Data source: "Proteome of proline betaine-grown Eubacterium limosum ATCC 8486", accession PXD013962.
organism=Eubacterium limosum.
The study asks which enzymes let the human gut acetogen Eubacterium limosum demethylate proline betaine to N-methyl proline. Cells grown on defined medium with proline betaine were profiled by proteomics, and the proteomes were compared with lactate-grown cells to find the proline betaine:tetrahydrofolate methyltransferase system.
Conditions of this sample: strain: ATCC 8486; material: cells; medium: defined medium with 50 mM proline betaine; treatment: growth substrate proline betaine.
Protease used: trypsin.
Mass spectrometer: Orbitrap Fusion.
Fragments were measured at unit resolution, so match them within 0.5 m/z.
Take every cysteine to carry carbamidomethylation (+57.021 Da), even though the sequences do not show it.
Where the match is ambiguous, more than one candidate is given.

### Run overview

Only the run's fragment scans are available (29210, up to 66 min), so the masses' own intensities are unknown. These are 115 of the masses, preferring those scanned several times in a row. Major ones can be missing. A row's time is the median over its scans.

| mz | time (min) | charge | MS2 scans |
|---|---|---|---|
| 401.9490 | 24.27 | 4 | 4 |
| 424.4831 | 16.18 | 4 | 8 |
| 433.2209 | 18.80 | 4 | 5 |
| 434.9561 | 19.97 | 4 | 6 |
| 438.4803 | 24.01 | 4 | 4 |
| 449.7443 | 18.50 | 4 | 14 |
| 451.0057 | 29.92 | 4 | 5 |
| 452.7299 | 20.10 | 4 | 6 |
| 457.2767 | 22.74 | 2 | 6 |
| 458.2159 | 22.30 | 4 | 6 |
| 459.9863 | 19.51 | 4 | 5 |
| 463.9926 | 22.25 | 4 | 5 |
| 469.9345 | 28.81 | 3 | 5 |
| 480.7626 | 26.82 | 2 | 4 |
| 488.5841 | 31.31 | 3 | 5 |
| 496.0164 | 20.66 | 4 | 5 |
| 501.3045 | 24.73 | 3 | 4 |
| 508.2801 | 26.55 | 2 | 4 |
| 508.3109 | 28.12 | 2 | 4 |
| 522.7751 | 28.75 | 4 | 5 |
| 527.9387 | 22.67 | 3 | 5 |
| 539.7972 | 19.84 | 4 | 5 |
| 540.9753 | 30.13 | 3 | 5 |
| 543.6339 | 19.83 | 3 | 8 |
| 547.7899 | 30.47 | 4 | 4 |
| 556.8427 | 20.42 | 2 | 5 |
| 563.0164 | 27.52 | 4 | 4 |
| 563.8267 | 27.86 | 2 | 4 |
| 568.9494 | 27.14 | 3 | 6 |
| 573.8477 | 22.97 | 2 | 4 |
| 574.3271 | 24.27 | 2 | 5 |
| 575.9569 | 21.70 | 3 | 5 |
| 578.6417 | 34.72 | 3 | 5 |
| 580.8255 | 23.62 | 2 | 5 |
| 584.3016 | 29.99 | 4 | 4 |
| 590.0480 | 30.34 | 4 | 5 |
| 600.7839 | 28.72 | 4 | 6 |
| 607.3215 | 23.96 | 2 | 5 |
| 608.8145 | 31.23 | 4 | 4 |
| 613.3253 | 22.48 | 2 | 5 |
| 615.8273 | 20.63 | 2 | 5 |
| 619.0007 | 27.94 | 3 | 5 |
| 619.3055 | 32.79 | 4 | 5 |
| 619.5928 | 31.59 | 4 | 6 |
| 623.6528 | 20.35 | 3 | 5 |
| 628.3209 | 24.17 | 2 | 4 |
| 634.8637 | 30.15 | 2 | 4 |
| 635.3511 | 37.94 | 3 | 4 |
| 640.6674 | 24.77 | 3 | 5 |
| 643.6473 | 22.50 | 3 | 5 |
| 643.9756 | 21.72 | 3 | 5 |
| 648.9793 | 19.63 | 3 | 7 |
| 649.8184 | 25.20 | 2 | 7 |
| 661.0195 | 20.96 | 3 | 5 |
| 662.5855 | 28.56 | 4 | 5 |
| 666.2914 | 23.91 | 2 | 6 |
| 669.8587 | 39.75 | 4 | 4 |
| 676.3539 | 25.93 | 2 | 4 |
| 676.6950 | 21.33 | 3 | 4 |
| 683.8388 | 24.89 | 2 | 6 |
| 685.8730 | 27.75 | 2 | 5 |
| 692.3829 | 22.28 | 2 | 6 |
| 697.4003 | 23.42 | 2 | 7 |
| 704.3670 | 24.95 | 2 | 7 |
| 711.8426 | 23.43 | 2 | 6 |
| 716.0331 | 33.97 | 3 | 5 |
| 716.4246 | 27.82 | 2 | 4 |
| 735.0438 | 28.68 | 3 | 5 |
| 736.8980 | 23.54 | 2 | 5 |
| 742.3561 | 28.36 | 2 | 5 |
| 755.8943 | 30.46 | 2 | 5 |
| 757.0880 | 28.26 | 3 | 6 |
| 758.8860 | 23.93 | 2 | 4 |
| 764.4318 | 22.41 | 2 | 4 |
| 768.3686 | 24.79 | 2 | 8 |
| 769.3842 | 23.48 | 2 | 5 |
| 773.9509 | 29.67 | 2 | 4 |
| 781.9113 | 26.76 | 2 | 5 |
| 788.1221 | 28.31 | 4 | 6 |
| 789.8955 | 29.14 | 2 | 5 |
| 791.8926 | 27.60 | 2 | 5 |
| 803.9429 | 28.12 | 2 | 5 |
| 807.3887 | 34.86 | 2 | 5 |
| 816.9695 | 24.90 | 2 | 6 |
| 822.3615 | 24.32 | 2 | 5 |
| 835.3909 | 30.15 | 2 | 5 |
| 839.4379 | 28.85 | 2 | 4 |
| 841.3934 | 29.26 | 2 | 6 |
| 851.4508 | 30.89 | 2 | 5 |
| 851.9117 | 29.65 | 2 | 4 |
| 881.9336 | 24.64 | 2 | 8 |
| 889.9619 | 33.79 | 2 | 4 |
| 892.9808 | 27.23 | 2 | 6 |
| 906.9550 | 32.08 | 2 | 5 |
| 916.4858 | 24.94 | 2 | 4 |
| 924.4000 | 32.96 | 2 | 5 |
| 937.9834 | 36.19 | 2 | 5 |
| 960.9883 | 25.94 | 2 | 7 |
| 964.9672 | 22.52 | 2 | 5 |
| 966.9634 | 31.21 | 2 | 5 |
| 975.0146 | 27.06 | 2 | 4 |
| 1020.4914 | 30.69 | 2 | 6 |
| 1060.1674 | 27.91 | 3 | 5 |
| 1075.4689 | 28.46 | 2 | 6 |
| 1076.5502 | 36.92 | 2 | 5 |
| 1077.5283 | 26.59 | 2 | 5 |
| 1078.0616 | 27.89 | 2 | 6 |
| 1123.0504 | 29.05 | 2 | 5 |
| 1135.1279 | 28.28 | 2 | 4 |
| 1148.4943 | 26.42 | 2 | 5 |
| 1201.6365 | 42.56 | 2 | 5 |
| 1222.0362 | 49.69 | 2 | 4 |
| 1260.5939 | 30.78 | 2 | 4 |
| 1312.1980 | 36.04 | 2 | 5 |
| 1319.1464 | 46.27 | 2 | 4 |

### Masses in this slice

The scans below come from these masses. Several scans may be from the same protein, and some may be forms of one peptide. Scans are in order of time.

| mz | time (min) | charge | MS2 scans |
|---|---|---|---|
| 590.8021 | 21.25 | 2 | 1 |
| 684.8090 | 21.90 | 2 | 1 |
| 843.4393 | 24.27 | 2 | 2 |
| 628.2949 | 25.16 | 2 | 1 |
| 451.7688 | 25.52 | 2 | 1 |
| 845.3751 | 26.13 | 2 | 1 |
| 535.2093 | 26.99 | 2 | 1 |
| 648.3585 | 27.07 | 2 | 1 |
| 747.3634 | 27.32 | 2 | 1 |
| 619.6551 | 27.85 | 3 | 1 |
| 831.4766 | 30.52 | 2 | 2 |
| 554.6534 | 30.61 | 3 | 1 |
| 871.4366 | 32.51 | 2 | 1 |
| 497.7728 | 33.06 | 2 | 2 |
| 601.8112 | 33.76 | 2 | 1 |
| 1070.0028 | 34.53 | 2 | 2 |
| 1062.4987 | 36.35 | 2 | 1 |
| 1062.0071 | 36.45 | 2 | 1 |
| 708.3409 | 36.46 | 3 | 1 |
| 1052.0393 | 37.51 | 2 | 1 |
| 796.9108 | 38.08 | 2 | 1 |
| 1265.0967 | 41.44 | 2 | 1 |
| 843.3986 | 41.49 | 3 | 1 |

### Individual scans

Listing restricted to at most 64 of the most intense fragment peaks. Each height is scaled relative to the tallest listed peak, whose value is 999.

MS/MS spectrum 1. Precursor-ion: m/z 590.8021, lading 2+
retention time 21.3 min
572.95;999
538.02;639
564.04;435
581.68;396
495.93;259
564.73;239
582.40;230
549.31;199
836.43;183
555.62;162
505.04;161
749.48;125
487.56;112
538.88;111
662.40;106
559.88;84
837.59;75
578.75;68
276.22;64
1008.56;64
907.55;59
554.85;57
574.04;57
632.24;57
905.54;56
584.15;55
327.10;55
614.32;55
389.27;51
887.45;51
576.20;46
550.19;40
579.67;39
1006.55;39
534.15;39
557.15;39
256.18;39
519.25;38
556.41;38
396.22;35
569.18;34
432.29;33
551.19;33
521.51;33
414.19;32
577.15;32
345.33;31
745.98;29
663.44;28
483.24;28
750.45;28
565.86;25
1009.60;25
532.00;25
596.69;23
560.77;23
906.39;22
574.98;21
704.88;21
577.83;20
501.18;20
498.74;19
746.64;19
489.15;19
Proposed sequence: ATTASSICITR
Assignment confidence: very strong, 99%
Source protein: Ribokinase (rbsK, A0ABT5URT5)
Fragment assignments:
256.18	b3-H2O+
276.22	y2+
345.33	b4+
389.27	y3+
414.19	b5-H2O+
432.29	b5+
495.93	y9-H2O++
501.18	b6-H2O+
505.04	y9++
519.25	b6+
549.31	y4+
550.19	y4+ 13C
555.62	y10++
581.68	prec-H2O++
614.32	b7-H2O+
662.40	y5+
663.44	y5+ 13C
749.48	y6+
750.45	y6+ 13C
836.43	y7+
837.59	y7+ 13C
887.45	b9-H2O+
905.54	b9+
906.39	b9+ 13C
907.55	y8+
1006.55	b10+
1008.56	y9+
1009.60	y9+ 13C

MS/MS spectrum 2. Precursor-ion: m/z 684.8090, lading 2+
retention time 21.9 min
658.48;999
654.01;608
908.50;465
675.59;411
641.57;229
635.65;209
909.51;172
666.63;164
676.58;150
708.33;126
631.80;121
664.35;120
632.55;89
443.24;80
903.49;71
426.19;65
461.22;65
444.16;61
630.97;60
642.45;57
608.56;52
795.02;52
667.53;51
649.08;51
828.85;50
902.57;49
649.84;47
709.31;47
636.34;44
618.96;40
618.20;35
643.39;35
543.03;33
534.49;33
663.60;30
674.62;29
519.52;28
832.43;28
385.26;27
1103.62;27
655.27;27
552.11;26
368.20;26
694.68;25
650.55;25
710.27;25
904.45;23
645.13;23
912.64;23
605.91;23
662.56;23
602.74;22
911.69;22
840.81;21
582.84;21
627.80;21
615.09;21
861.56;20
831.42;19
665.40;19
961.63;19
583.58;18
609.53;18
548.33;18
Proposed sequence: GTNGMPDSAYVEK
Assignment confidence: strong, 90%
Source protein: Ribokinase (rbsK, A0ABT5URT5)
Fragment assignments:
443.24	b5-H2O+
461.22	b5+
655.27	b7-H2O+
675.59	prec-H2O++
831.42	b9+
908.50	y8+
909.51	y8+ 13C

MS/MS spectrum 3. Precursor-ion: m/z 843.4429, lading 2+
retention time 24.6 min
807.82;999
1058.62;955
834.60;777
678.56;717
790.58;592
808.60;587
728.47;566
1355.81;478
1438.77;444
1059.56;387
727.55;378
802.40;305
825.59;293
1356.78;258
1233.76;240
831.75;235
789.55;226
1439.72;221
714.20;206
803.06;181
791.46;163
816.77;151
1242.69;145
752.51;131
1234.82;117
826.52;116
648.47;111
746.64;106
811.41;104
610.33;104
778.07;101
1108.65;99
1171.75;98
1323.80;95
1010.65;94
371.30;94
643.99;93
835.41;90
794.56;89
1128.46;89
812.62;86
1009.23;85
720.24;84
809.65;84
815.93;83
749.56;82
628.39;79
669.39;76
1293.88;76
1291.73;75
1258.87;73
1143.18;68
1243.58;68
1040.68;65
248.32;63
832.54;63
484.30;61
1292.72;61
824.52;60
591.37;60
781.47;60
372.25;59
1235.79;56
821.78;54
Proposed sequence: MGAAPSIPLKEEVDTK
Assignment confidence: very strong, 99%
Source protein: Ribokinase (rbsK, A0ABT5URT5)
Fragment assignments:
248.32	y2+
591.37	y5+
610.33	b7-H2O+
628.39	b7+
669.39	y12-H2O++
678.56	y12++
714.20	y13++
720.24	y6+
749.56	y14++
778.07	y15++
834.60	prec-H2O++
1040.68	y9-H2O+
1058.62	y9+
1059.56	y9+ 13C
1171.75	y10+
1258.87	y11+
1323.80	b13+
1355.81	y12+
1356.78	y12+ 13C
1438.77	b14+
1439.72	b14+ 13C

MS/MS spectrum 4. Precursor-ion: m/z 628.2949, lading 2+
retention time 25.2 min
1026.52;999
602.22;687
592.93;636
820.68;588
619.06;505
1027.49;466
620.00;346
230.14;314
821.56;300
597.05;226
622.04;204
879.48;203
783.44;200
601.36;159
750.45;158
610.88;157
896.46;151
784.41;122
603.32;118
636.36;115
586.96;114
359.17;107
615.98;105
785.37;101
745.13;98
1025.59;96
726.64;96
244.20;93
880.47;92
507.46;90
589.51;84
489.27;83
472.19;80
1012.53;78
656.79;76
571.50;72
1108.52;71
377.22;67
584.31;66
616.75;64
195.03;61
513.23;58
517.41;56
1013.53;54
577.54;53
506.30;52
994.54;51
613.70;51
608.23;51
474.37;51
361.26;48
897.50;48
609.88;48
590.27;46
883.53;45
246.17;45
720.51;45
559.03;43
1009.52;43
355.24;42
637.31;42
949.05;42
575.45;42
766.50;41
Proposed sequence: TQFEFETEPK
Assignment confidence: very strong, 99%
Source protein: Glycosyltransferase 2-like domain-containing protein (B2M23_07245, A0AAC9QTM3)
Fragment assignments:
230.14	b2+
244.20	y2+
355.24	y3-H2O+
359.17	b3-H2O+
377.22	b3+
474.37	y4+
489.27	b4-NH3+
506.30	b4+
603.32	y5+
619.06	prec-H2O++
636.36	b5-NH3+
637.31	b5-NH3+ 13C
750.45	y6+
879.48	y7+
880.47	y7+ 13C
883.53	b7+
994.54	b8-H2O+
1009.52	y8-NH3+
1012.53	b8+
1013.53	b8+ 13C
1026.52	y8+
1027.49	y8+ 13C

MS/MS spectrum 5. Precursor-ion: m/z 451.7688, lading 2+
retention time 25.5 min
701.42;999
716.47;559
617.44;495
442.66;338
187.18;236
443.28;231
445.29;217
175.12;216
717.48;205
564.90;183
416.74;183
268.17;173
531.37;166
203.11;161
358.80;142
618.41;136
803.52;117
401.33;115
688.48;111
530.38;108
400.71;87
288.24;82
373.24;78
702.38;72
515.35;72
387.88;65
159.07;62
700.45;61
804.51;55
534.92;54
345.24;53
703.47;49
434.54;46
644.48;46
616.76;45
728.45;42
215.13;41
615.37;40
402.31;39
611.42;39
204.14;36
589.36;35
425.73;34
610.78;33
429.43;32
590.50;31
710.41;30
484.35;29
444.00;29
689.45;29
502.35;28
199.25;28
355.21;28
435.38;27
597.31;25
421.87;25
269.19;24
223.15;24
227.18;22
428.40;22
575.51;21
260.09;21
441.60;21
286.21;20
Proposed sequence: VSVSEIIR
Assignment confidence: very strong, 99%
Source protein: Glycosyltransferase 2-like domain-containing protein (B2M23_07245, A0AAC9QTM3)
Fragment assignments:
159.07	a2+
175.12	y1+
187.18	b2+
268.17	b3-H2O+
286.21	b3+
288.24	y2+
345.24	a4+
355.21	b4-H2O+
358.80	y6++
373.24	b4+
401.33	y3+
442.66	prec-H2O++
484.35	b5-H2O+
502.35	b5+
530.38	y4+
597.31	b6-H2O+
615.37	b6+
617.44	y5+
618.41	y5+ 13C
700.45	a7+
710.41	b7-H2O+
716.47	y6+
717.48	y6+ 13C
728.45	b7+
803.52	y7+
804.51	y7+ 13C

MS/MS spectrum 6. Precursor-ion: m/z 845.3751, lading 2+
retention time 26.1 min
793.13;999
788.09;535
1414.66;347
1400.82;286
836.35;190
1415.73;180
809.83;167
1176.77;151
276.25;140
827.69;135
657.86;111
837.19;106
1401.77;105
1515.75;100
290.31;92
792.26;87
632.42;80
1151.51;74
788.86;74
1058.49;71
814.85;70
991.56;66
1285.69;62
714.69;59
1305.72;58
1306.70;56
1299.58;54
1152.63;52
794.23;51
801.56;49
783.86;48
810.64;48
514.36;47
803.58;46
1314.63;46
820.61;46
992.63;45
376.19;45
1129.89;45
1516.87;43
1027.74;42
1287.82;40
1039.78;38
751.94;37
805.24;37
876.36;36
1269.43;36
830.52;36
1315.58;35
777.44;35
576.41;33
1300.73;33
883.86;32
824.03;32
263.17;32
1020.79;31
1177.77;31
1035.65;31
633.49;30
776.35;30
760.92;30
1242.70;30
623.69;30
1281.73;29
Proposed sequence: DFIYCDEDKIDTR
Assignment confidence: very strong, 99%
Source protein: Glycosyltransferase 2-like domain-containing protein (B2M23_07245, A0AAC9QTM3)
Fragment assignments:
263.17	b2+
276.25	y2+
376.19	b3+
576.41	y9++
632.42	y5+
633.49	y5+ 13C
657.86	y10++
788.09	y12++
836.35	prec-H2O++
991.56	y8+
992.63	y8+ 13C
1058.49	b8+
1151.51	y9+
1152.63	y9+ 13C
1281.73	b10-H2O+
1299.58	b10+
1300.73	b10+ 13C
1314.63	y10+
1315.58	y10+ 13C
1414.66	b11+
1415.73	b11+ 13C
1515.75	b12+
1516.87	b12+ 13C

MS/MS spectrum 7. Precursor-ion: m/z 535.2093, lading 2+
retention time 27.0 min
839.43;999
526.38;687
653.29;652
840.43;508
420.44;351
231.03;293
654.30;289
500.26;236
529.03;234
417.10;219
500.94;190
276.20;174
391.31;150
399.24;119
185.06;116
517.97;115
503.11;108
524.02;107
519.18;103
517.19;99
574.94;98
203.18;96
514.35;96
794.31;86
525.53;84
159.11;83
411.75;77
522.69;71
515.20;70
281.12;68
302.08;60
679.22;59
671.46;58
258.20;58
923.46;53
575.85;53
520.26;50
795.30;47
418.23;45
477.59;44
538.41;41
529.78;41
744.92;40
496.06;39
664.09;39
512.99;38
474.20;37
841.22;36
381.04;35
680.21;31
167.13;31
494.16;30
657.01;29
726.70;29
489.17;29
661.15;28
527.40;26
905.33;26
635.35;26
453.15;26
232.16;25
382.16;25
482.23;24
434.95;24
Proposed sequence: DDWDFDEK
Assignment confidence: very strong, 99%
Source protein: Pyridoxamine 5'-phosphate oxidase family protein (B2M23_17580, A0AAC9QW98)
Fragment assignments:
159.11	imm W
203.18	a2+
231.03	b2+
258.20	y2-H2O+
276.20	y2+
391.31	y3+
399.24	b3-H2O+
417.10	b3+
418.23	b3+ 13C
420.44	y6++
526.38	prec-H2O++
538.41	y4+
635.35	y5-H2O+
653.29	y5+
654.30	y5+ 13C
679.22	b5+
680.21	b5+ 13C
794.31	b6+
795.30	b6+ 13C
839.43	y6+
840.43	y6+ 13C
905.33	b7-H2O+
923.46	b7+

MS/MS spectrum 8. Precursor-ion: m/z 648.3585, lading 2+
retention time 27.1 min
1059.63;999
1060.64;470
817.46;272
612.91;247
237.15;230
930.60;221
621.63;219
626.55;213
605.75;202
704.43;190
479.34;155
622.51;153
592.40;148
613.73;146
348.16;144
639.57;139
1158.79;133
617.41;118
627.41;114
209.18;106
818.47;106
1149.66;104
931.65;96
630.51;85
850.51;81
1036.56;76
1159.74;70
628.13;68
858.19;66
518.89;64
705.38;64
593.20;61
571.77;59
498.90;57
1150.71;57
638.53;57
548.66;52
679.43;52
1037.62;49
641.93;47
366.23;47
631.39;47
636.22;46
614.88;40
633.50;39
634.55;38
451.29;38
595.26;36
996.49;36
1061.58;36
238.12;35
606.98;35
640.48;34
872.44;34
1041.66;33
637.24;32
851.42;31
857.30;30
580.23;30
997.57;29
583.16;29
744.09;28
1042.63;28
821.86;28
Proposed sequence: HVEIISGNWIK
Assignment confidence: very strong, 99%
Source protein: Glycosyltransferase 2-like domain-containing protein (B2M23_07245, A0AAC9QTM3)
Fragment assignments:
209.18	a2+
237.15	b2+
348.16	b3-H2O+
366.23	b3+
451.29	a4+
479.34	b4+
592.40	b5+
593.20	b5+ 13C
617.41	y5+
639.57	prec-H2O++
679.43	b6+
704.43	y6+
705.38	y6+ 13C
817.46	y7+
818.47	y7+ 13C
850.51	b8+
851.42	b8+ 13C
930.60	y8+
931.65	y8+ 13C
1036.56	b9+
1037.62	b9+ 13C
1041.66	y9-H2O+
1059.63	y9+
1060.64	y9+ 13C
1149.66	b10+
1150.71	b10+ 13C
1158.79	y10+
1159.74	y10+ 13C

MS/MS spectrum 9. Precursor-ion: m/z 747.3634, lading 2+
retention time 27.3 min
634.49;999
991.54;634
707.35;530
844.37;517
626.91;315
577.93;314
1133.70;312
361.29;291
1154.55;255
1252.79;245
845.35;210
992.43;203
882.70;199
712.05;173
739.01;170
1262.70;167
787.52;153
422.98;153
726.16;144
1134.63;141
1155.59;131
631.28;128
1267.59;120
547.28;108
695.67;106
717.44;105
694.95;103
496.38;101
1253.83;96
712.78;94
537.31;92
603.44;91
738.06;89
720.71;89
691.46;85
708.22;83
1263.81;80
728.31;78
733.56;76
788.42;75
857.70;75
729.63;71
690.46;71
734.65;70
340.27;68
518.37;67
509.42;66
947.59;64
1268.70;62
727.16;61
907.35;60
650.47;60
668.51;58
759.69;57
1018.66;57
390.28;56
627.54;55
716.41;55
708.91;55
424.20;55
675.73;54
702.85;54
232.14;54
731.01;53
Proposed sequence: LILYFHCADEGR
Assignment confidence: very strong, 99%
Source protein: Pyridoxamine 5'-phosphate oxidase family protein (B2M23_17580, A0AAC9QW98)
Fragment assignments:
232.14	y2+
340.27	b3+
361.29	y3+
422.98	y7++
496.38	y8++
547.28	y5+
577.93	y9++
634.49	y10++
650.47	b5+
707.35	y6+
708.22	y6+ 13C
787.52	b6+
788.42	b6+ 13C
844.37	y7+
845.35	y7+ 13C
947.59	b7+
991.54	y8+
992.43	y8+ 13C
1018.66	b8+
1133.70	b9+
1134.63	b9+ 13C
1154.55	y9+
1155.59	y9+ 13C
1262.70	b10+
1263.81	b10+ 13C
1267.59	y10+
1268.70	y10+ 13C

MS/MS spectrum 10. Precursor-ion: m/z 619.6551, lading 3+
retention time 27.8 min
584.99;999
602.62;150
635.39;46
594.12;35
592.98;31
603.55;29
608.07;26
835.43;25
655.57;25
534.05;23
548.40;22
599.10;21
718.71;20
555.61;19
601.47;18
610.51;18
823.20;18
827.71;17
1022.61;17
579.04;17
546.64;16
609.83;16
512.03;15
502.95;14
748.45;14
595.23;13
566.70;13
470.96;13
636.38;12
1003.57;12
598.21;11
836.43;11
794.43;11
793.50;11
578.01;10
Proposed sequence: NLVHLMGGSISISSEQGK
Assignment confidence: strong, 90%
Source protein: Circadian input-output histidine kinase CikA (B2M23_02665, A0AAC9QRR0)
Fragment assignments:
548.40	y5+
602.62	b12-H2O++
635.39	y6+
636.38	y6+ 13C
655.57	b13++
835.43	y8+
836.43	y8+ 13C

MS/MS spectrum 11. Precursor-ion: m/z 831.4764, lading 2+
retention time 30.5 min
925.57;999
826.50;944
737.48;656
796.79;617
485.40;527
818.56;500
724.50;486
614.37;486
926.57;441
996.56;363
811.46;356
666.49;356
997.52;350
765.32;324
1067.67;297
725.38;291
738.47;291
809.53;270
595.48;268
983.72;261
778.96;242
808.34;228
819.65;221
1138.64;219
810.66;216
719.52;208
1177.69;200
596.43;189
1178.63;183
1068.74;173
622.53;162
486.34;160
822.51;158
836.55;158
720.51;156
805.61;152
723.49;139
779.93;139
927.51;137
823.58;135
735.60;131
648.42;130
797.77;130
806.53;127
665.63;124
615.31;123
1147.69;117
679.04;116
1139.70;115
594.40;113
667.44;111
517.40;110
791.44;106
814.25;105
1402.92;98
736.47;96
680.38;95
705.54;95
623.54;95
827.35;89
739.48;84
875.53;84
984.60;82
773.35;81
Proposed sequence: LTPVLAAAVPDEPGALK
Assignment confidence: very strong, 99%
Source protein: Acetolactate synthase (B2M23_11520, A0A6N3FA18)
Fragment assignments:
485.40	y5+
486.34	y5+ 13C
595.48	b6+
614.37	y6+
615.31	y6+ 13C
648.42	b7-H2O+
666.49	b7+
667.44	b7+ 13C
719.52	b8-H2O+
724.50	y15++
737.48	b8+
738.47	b8+ 13C
818.56	b9-H2O+
819.65	b9-H2O+ 13C
822.51	prec-H2O++
826.50	y8+
827.35	y8+ 13C
836.55	b9+
925.57	y9+
926.57	y9+ 13C
996.56	y10+
1067.67	y11+
1068.74	y11+ 13C
1138.64	y12+
1139.70	y12+ 13C
1177.69	b12+
1178.63	b12+ 13C
1402.92	b15+

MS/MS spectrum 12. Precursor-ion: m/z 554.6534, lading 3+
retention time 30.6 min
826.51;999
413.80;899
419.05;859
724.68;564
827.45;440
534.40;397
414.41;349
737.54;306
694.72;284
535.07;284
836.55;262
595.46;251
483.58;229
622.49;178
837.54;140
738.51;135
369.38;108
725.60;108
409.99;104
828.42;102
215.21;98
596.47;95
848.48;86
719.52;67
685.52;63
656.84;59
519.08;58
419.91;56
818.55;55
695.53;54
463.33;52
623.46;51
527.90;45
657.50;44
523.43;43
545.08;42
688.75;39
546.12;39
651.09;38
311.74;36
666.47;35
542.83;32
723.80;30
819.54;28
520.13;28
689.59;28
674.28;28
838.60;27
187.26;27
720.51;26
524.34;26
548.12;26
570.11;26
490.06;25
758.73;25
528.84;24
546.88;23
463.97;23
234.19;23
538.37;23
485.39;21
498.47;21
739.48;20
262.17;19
Same neutral mass as scan 11, at another charge and at about the same time. Shared peaks include scan 11's b6+, b8+, b9+, y5+, y8+ and y15++.
Proposed sequence: LTPVLAAAVPDEPGALK
Assignment confidence: very strong, 99%
Source protein: Acetolactate synthase (B2M23_11520, A0A6N3FA18)
Fragment assignments:
187.26	a2+
215.21	b2+
369.38	b8++
409.99	b9-H2O++
413.80	y8++
419.05	b9++
463.33	y9++
485.39	y5+
534.40	y11++
595.46	b6+
596.47	b6+ 13C
719.52	b8-H2O+
720.51	b8-H2O+ 13C
724.68	y15++
737.54	b8+
738.51	b8+ 13C
818.55	b9-H2O+
819.54	b9-H2O+ 13C
826.51	y8+
827.45	y8+ 13C
836.55	b9+
837.54	b9+ 13C

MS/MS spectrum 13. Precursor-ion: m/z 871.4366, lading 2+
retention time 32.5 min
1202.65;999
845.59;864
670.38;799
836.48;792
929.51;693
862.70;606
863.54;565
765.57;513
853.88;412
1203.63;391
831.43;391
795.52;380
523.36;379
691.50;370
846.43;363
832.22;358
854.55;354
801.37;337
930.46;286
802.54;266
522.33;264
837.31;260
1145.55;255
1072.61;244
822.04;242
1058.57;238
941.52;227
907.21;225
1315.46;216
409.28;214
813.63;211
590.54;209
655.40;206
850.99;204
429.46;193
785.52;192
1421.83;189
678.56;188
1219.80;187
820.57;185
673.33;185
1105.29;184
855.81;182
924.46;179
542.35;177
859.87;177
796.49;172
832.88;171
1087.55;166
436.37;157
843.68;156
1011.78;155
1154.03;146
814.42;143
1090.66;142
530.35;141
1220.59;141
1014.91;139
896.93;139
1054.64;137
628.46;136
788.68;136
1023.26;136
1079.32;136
Proposed sequence: IVLTLGSEGAMFSDSSK
Assignment confidence: very strong, 99%
Source protein: Ribokinase (rbsK, A0ABT5URT5)
Fragment assignments:
409.28	b4-H2O+
436.37	y4+
523.36	y5+
670.38	y6+
765.57	y15++
785.52	a8+
795.52	b8-H2O+
796.49	b8-H2O+ 13C
801.37	y7+
813.63	b8+
862.70	prec-H2O++
929.51	y9+
930.46	y9+ 13C
941.52	b10+
1054.64	b11-H2O+
1058.57	y10+
1072.61	b11+
1145.55	y11+
1202.65	y12+
1203.63	y12+ 13C
1219.80	b12+
1421.83	b14+

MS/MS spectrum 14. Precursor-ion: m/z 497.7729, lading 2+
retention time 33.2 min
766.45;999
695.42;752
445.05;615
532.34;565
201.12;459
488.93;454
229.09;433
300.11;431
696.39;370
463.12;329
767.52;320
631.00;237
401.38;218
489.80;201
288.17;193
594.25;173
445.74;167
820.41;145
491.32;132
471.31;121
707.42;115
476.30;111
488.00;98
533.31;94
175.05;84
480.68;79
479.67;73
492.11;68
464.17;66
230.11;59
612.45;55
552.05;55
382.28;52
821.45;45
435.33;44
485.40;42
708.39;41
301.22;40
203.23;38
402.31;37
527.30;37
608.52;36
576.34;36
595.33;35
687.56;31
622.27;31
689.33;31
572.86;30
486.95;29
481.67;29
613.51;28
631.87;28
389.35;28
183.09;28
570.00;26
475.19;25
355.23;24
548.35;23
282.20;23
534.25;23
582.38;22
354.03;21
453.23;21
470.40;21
Proposed sequence: DLAYMILR
Assignment confidence: very strong, 99%
Source protein: Acetolactate synthase (B2M23_11520, A0A6N3FA18)
Fragment assignments:
175.05	y1+
201.12	a2+
229.09	b2+
282.20	b3-H2O+
288.17	y2+
300.11	b3+
401.38	y3+
402.31	y3+ 13C
463.12	b4+
464.17	b4+ 13C
488.93	prec-H2O++
532.34	y4+
533.31	y4+ 13C
594.25	b5+
595.33	b5+ 13C
689.33	b6-H2O+
695.42	y5+
696.39	y5+ 13C
707.42	b6+
708.39	b6+ 13C
766.45	y6+
767.52	y6+ 13C
820.41	b7+
821.45	b7+ 13C

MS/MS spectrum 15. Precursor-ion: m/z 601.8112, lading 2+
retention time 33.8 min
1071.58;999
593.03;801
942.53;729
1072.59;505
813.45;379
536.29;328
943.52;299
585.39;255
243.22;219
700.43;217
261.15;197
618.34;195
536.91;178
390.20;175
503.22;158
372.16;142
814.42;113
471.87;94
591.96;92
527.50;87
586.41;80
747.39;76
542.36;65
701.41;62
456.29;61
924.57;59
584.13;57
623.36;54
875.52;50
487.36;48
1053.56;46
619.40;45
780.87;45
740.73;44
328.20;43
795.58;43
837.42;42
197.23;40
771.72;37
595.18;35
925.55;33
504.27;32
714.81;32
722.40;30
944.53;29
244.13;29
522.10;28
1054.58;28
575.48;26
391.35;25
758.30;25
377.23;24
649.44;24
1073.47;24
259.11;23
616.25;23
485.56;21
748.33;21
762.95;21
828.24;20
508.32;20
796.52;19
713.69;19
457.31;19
Proposed sequence: LLTQEDLEEL
Assignment confidence: very strong, 99%
Source protein: Acetolactate synthase (B2M23_11520, A0A6N3FA18)
Fragment assignments:
243.22	y2-H2O+
261.15	y2+
328.20	b3+
372.16	y3-H2O+
390.20	y3+
391.35	y3+ 13C
456.29	b4+
457.31	b4+ 13C
503.22	y4+
504.27	y4+ 13C
585.39	b5+
586.41	b5+ 13C
593.03	prec-H2O++
618.34	y5+
619.40	y5+ 13C
700.43	b6+
701.41	b6+ 13C
747.39	y6+
748.33	y6+ 13C
795.58	b7-H2O+
813.45	b7+
814.42	b7+ 13C
875.52	y7+
924.57	b8-H2O+
942.53	b8+
943.52	b8+ 13C
1053.56	b9-H2O+
1071.58	b9+
1072.59	b9+ 13C

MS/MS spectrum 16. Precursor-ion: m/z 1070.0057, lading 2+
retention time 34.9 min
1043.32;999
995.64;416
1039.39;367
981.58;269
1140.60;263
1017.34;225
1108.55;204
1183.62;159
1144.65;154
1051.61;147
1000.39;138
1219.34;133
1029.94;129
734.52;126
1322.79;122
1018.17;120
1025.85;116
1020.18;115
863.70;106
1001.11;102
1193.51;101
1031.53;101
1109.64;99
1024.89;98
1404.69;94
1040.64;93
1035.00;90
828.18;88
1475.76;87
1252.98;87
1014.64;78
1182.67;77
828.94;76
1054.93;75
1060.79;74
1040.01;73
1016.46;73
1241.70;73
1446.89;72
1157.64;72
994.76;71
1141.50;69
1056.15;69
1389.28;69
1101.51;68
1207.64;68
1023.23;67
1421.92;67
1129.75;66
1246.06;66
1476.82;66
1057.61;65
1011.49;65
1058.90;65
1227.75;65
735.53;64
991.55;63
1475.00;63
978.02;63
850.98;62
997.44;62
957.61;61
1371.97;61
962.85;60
Proposed sequence: AGQLSNFVDVLSENDIDM[Oxidation]R
Assignment confidence: strong, 90%
Source protein: Acetolactate synthase (B2M23_11520, A0A6N3FA18)
Fragment assignments:
995.64	y8+
1014.64	b10-NH3+
1031.53	b10+
1108.55	y9+
1109.64	y9+ 13C
1144.65	b11+
1207.64	y10+
1404.69	y12-NH3+

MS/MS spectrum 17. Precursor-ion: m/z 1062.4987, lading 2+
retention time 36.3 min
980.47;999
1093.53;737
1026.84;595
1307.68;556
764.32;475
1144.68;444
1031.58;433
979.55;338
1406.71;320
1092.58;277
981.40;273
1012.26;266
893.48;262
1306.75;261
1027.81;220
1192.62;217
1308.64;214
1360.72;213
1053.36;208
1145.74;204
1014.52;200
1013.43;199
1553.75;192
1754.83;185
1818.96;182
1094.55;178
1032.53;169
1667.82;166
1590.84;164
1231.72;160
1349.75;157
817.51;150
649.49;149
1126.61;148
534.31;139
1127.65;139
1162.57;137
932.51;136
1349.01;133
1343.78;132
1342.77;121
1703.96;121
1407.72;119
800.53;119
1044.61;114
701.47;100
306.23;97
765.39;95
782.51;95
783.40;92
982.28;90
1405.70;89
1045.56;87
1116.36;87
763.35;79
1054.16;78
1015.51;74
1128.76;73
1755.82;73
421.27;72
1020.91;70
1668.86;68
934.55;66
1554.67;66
Relative to scan 16, the neutral mass is about 15.01 Da lighter. Recurring here: that scan's b10+ and b11+. Moved by the same mass: scan 16's y8+ to 980.47, y9+ to 1093.53, y10+ to 1192.62.
Proposed sequence: AGQLSNFVDVLSEN[Deamidated]DIDMR
Assignment confidence: very strong, 98%
Source protein: Acetolactate synthase (B2M23_11520, A0A6N3FA18)
Fragment assignments:
306.23	y2+
421.27	y3+
534.31	y4+
649.49	y5+
701.47	b7-NH3+
764.32	y6+
765.39	y6+ 13C
800.53	b8-NH3+
817.51	b8+
893.48	y7+
932.51	b9+
934.55	y16++
980.47	y8+
981.40	y8+ 13C
1014.52	b10-NH3+
1015.51	b10-NH3+ 13C
1026.84	y18++
1031.58	b10+
1032.53	b10+ 13C
1053.36	prec-H2O++
1093.53	y9+
1094.55	y9+ 13C
1126.61	b11-H2O+
1144.68	b11+
1145.74	b11+ 13C
1192.62	y10+
1231.72	b12+
1307.68	y11+
1308.64	y11+ 13C
1342.77	b13-H2O+
1343.78	b13-NH3+
1360.72	b13+
1406.71	y12+
1407.72	y12+ 13C
1553.75	y13+
1554.67	y13+ 13C
1590.84	b15+
1667.82	y14+
1668.86	y14+ 13C
1703.96	b16+
1754.83	y15+
1755.82	y15+ 13C
1818.96	b17+

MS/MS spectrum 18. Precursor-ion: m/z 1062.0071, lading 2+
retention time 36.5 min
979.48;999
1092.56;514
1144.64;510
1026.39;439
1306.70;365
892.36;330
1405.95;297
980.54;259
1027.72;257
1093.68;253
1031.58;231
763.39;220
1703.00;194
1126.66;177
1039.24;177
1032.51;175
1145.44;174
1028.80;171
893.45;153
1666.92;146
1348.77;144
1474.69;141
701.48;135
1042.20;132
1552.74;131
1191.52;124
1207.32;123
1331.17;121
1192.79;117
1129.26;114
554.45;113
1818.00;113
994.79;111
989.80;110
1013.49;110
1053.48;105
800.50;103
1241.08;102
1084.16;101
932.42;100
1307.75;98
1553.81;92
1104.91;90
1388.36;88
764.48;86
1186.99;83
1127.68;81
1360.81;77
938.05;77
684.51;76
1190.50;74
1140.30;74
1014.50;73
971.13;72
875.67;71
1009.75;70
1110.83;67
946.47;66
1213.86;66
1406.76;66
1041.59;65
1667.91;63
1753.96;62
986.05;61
Relative to scan 17, this peptide measures about 0.98 Da lighter. The peaks in common include scan 17's b9+, b10+, b11+, b13+ and y18++.
Proposed sequence: AGQLSNFVDVLSENDIDMR
Assignment confidence: very strong, 99%
Source protein: Acetolactate synthase (B2M23_11520, A0A6N3FA18)
Fragment assignments:
554.45	b6-NH3+
701.48	b7-NH3+
763.39	y6+
764.48	y6+ 13C
800.50	b8-NH3+
892.36	y7+
893.45	y7+ 13C
932.42	b9+
979.48	y8+
980.54	y8+ 13C
1013.49	b10-H2O+
1026.39	y18++
1031.58	b10+
1032.51	b10+ 13C
1092.56	y9+
1093.68	y9+ 13C
1126.66	b11-H2O+
1144.64	b11+
1145.44	b11+ 13C
1191.52	y10+
1213.86	b12-H2O+
1306.70	y11+
1307.75	y11+ 13C
1360.81	b13+
1474.69	b14+
1552.74	y13+
1553.81	y13+ 13C
1666.92	y14+
1667.91	y14+ 13C
1703.00	b16+
1753.96	y15+
1818.00	b17+

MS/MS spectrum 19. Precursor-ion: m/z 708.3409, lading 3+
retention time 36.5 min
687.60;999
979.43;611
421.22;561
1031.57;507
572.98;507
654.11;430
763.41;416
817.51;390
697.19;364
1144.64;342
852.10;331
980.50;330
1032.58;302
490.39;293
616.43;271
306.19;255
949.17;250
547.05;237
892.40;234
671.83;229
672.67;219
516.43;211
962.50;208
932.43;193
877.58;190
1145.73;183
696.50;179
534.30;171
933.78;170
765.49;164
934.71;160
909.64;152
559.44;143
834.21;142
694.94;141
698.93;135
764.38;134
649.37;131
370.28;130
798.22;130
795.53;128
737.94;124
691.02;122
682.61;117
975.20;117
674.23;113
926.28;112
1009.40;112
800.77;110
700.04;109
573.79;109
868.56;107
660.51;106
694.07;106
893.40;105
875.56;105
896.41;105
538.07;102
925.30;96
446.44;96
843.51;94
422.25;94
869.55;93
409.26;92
Same neutral mass as scan 18, in a different charge state and at about the same time. The peaks in common include scan 18's b9+, b10+, b11+, y6+, y7+ and y8+.
Proposed sequence: AGQLSNFVDVLSENDIDMR
Assignment confidence: very strong, 99%
Source protein: Acetolactate synthase (B2M23_11520, A0A6N3FA18)
Fragment assignments:
306.19	y2+
370.28	b4+
421.22	y3+
422.25	y3+ 13C
490.39	y8++
516.43	b10++
534.30	y4+
547.05	y9++
572.98	b11++
616.43	b12++
649.37	y5+
654.11	y11++
671.83	b13-H2O++
737.94	b14++
763.41	y6+
764.38	y6+ 13C
795.53	b15++
817.51	b8+
834.21	y14++
852.10	b16++
877.58	y15++
892.40	y7+
893.40	y7+ 13C
909.64	b17++
932.43	b9+
975.20	b18++
979.43	y8+
980.50	y8+ 13C
1031.57	b10+
1032.58	b10+ 13C
1144.64	b11+
1145.73	b11+ 13C

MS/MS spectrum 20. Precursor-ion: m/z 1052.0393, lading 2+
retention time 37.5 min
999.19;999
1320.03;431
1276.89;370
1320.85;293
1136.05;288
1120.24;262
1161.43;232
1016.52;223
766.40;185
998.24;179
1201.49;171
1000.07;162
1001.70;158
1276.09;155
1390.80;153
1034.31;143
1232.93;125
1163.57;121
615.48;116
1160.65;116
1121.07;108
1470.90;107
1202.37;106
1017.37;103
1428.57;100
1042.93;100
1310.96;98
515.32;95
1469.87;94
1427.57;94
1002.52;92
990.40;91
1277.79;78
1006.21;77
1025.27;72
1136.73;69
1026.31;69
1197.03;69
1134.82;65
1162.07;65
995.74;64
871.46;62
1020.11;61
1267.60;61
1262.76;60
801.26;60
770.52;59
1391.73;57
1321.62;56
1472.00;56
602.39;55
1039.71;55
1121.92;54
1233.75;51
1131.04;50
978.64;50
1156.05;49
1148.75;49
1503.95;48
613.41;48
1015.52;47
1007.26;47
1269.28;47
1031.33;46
Proposed sequence: ILGDSNINLEYTYAFITR
Assignment confidence: strong, 90%
Source protein: Acetolactate synthase (B2M23_11520, A0A6N3FA18)
Fragment assignments:
770.52	y6+
871.46	y7+
995.74	y17++
1016.52	y8-H2O+
1017.37	y8-H2O+ 13C
1042.93	prec-H2O++
1163.57	y9+
1232.93	b11+
1233.75	b11+ 13C
1276.89	y10+
1277.79	y10+ 13C
1390.80	y11+
1391.73	y11+ 13C
1503.95	y12+

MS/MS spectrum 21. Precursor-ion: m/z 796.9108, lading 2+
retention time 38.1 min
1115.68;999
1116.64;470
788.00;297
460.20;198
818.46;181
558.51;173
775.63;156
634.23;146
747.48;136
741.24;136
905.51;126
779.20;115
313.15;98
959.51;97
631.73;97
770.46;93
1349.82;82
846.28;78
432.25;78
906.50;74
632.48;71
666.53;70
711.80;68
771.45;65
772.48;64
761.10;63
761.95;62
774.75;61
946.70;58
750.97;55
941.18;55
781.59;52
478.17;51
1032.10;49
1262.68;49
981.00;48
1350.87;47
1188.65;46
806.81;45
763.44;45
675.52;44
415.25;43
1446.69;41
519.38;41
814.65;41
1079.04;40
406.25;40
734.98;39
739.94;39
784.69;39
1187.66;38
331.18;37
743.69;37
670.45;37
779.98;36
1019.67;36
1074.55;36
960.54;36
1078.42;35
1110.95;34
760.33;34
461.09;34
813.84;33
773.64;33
Proposed sequence: GWSFPLSAIDLCVK
Assignment confidence: very strong, 99%
Source protein: Glycosyltransferase 2-like domain-containing protein (B2M23_07245, A0AAC9QTM3)
Fragment assignments:
313.15	b3-H2O+
331.18	b3+
406.25	y3+
460.20	b4-H2O+
461.09	b4-H2O+ 13C
478.17	b4+
519.38	y4+
558.51	y10++
631.73	y11++
634.23	y5+
670.45	b6-H2O+
675.52	y12++
747.48	y6+
788.00	prec-H2O++
818.46	y7+
905.51	y8+
906.50	y8+ 13C
959.51	b9+
960.54	b9+ 13C
1074.55	b10+
1115.68	y10+
1116.64	y10+ 13C
1187.66	b11+
1262.68	y11+
1349.82	y12+
1350.87	y12+ 13C
1446.69	b13+

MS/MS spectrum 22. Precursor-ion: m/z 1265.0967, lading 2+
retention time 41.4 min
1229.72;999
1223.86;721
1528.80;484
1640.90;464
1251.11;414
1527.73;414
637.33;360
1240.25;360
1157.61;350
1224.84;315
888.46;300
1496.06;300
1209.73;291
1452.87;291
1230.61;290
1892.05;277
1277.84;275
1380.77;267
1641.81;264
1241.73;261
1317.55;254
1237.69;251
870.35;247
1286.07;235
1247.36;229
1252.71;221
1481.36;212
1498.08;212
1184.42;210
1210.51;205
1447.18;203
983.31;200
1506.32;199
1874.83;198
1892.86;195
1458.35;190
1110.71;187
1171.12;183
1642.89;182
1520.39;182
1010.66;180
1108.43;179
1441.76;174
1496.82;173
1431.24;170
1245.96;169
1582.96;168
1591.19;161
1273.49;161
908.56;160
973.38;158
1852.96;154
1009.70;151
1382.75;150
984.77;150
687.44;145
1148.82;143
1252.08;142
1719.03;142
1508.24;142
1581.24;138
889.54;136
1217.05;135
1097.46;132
Proposed sequence: TLCEGDLVLFQNETSAIAEMMR as its M+1 isotope
Assignment confidence: very strong, 99%
Source protein: Ribokinase (rbsK, A0ABT5URT5)
Fragment assignments:
637.33	y5+
888.46	b8+
889.54	b8+ 13C
908.56	y8+
984.77	y17++
1009.70	y9+
1148.82	y20-H2O++ or b10+
1157.61	y20++
1252.71	y11+
1380.77	y12+
1527.73	y13+
1528.80	y13+ 13C
1640.90	y14+
1641.81	y14+ 13C
1852.96	y16+
1892.05	b17+
1892.86	b17+ 13C

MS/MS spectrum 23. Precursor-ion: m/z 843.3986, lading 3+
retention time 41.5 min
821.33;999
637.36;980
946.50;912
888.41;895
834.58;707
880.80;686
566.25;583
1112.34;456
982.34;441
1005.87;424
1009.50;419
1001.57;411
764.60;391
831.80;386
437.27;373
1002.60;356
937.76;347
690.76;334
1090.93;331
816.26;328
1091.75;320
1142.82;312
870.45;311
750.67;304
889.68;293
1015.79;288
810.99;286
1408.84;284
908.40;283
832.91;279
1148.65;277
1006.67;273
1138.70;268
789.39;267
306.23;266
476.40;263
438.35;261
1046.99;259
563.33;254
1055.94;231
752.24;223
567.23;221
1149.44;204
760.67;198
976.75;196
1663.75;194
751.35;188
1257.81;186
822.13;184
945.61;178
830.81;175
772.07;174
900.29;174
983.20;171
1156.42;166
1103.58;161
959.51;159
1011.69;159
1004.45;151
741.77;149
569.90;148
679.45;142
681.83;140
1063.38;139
Proposed sequence: TLCEGDLVLFQNETSAIAEMMR
Assignment confidence: very strong, 99%
Source protein: Ribokinase (rbsK, A0ABT5URT5)
Fragment assignments:
306.23	y2+
437.27	y3+
566.25	y4+
567.23	y4+ 13C
569.90	y10++
637.36	y5+
681.83	y12-H2O++
690.76	y12++
751.35	b13-H2O++
760.67	b13++
764.60	y13++
789.39	b7+
810.99	b14++
821.33	y7+ or y14++
870.45	y15++ or b8-H2O+
888.41	b8+
908.40	y8+
937.76	b17-H2O++
946.50	b17++
982.34	b18++
1001.57	b9+
1009.50	y9+
1046.99	b19++
1112.34	b20++
1138.70	y10+
1148.65	b10+

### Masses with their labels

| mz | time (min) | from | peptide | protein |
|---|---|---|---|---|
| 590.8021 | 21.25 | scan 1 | ATTASSICITR | rbsK |
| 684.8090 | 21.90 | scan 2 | GTNGMPDSAYVEK | rbsK |
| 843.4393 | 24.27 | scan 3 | MGAAPSIPLKEEVDTK | rbsK |
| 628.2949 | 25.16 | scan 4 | TQFEFETEPK | Glycosyltransferase 2-like domain-containing protein (A0AAC9QTM3) |
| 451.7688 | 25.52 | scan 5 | VSVSEIIR | Glycosyltransferase 2-like domain-containing protein (A0AAC9QTM3) |
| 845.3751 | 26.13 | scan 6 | DFIYCDEDKIDTR | Glycosyltransferase 2-like domain-containing protein (A0AAC9QTM3) |
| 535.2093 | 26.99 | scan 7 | DDWDFDEK | Pyridoxamine 5'-phosphate oxidase family protein (A0AAC9QW98) |
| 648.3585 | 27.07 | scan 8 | HVEIISGNWIK | Glycosyltransferase 2-like domain-containing protein (A0AAC9QTM3) |
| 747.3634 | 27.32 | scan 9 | LILYFHCADEGR | Pyridoxamine 5'-phosphate oxidase family protein (A0AAC9QW98) |
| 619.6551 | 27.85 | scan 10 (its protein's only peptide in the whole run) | NLVHLMGGSISISSEQGK | Circadian input-output histidine kinase CikA (A0AAC9QRR0) (rests on one peptide) |
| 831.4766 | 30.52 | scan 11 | LTPVLAAAVPDEPGALK | Acetolactate synthase (A0A6N3FA18) |
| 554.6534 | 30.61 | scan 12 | LTPVLAAAVPDEPGALK | Acetolactate synthase (A0A6N3FA18) |
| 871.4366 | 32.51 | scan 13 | IVLTLGSEGAMFSDSSK | rbsK |
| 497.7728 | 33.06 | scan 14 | DLAYMILR | Acetolactate synthase (A0A6N3FA18) |
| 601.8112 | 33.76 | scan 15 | LLTQEDLEEL | Acetolactate synthase (A0A6N3FA18) |
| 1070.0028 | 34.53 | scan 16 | AGQLSNFVDVLSENDIDM[Oxidation]R | Acetolactate synthase (A0A6N3FA18) |
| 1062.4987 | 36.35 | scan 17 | AGQLSNFVDVLSEN[Deamidated]DIDMR | Acetolactate synthase (A0A6N3FA18) |
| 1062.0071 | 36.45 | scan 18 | AGQLSNFVDVLSENDIDMR | Acetolactate synthase (A0A6N3FA18) |
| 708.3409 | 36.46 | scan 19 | AGQLSNFVDVLSENDIDMR | Acetolactate synthase (A0A6N3FA18) |
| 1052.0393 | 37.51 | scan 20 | ILGDSNINLEYTYAFITR | Acetolactate synthase (A0A6N3FA18) |
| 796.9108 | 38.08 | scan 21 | GWSFPLSAIDLCVK | Glycosyltransferase 2-like domain-containing protein (A0AAC9QTM3) |
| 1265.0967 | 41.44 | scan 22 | TLCEGDLVLFQNETSAIAEMMR as its M+1 isotope | rbsK |
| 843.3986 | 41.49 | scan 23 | TLCEGDLVLFQNETSAIAEMMR | rbsK |

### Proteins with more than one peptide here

- Scans 1, 2, 3, 13, 22 and 23: 5 peptides of Ribokinase (rbsK, A0ABT5URT5). These scans cover residues 108-120, 124-145, 208-224 and 267-293 of its 297 residues.
- Scans 4, 5, 6, 8 and 21: 5 peptides of Glycosyltransferase 2-like domain-containing protein (B2M23_07245, A0AAC9QTM3). These scans cover residues 143-150, 320-332, 454-463, 547-557 and 645-658 of its 716 residues.
- Scans 7 and 9: 2 peptides of Pyridoxamine 5'-phosphate oxidase family protein (B2M23_17580, A0AAC9QW98). These scans cover residues 50-61 and 128-135 of its 160 residues.
- Scans 11, 12, 14, 15, 16, 17, 18, 19 and 20: 5 peptides of Acetolactate synthase (B2M23_11520, A0A6N3FA18). These scans cover residues 14-32, 68-84, 89-106, 109-116 and 134-143 of its 143 residues.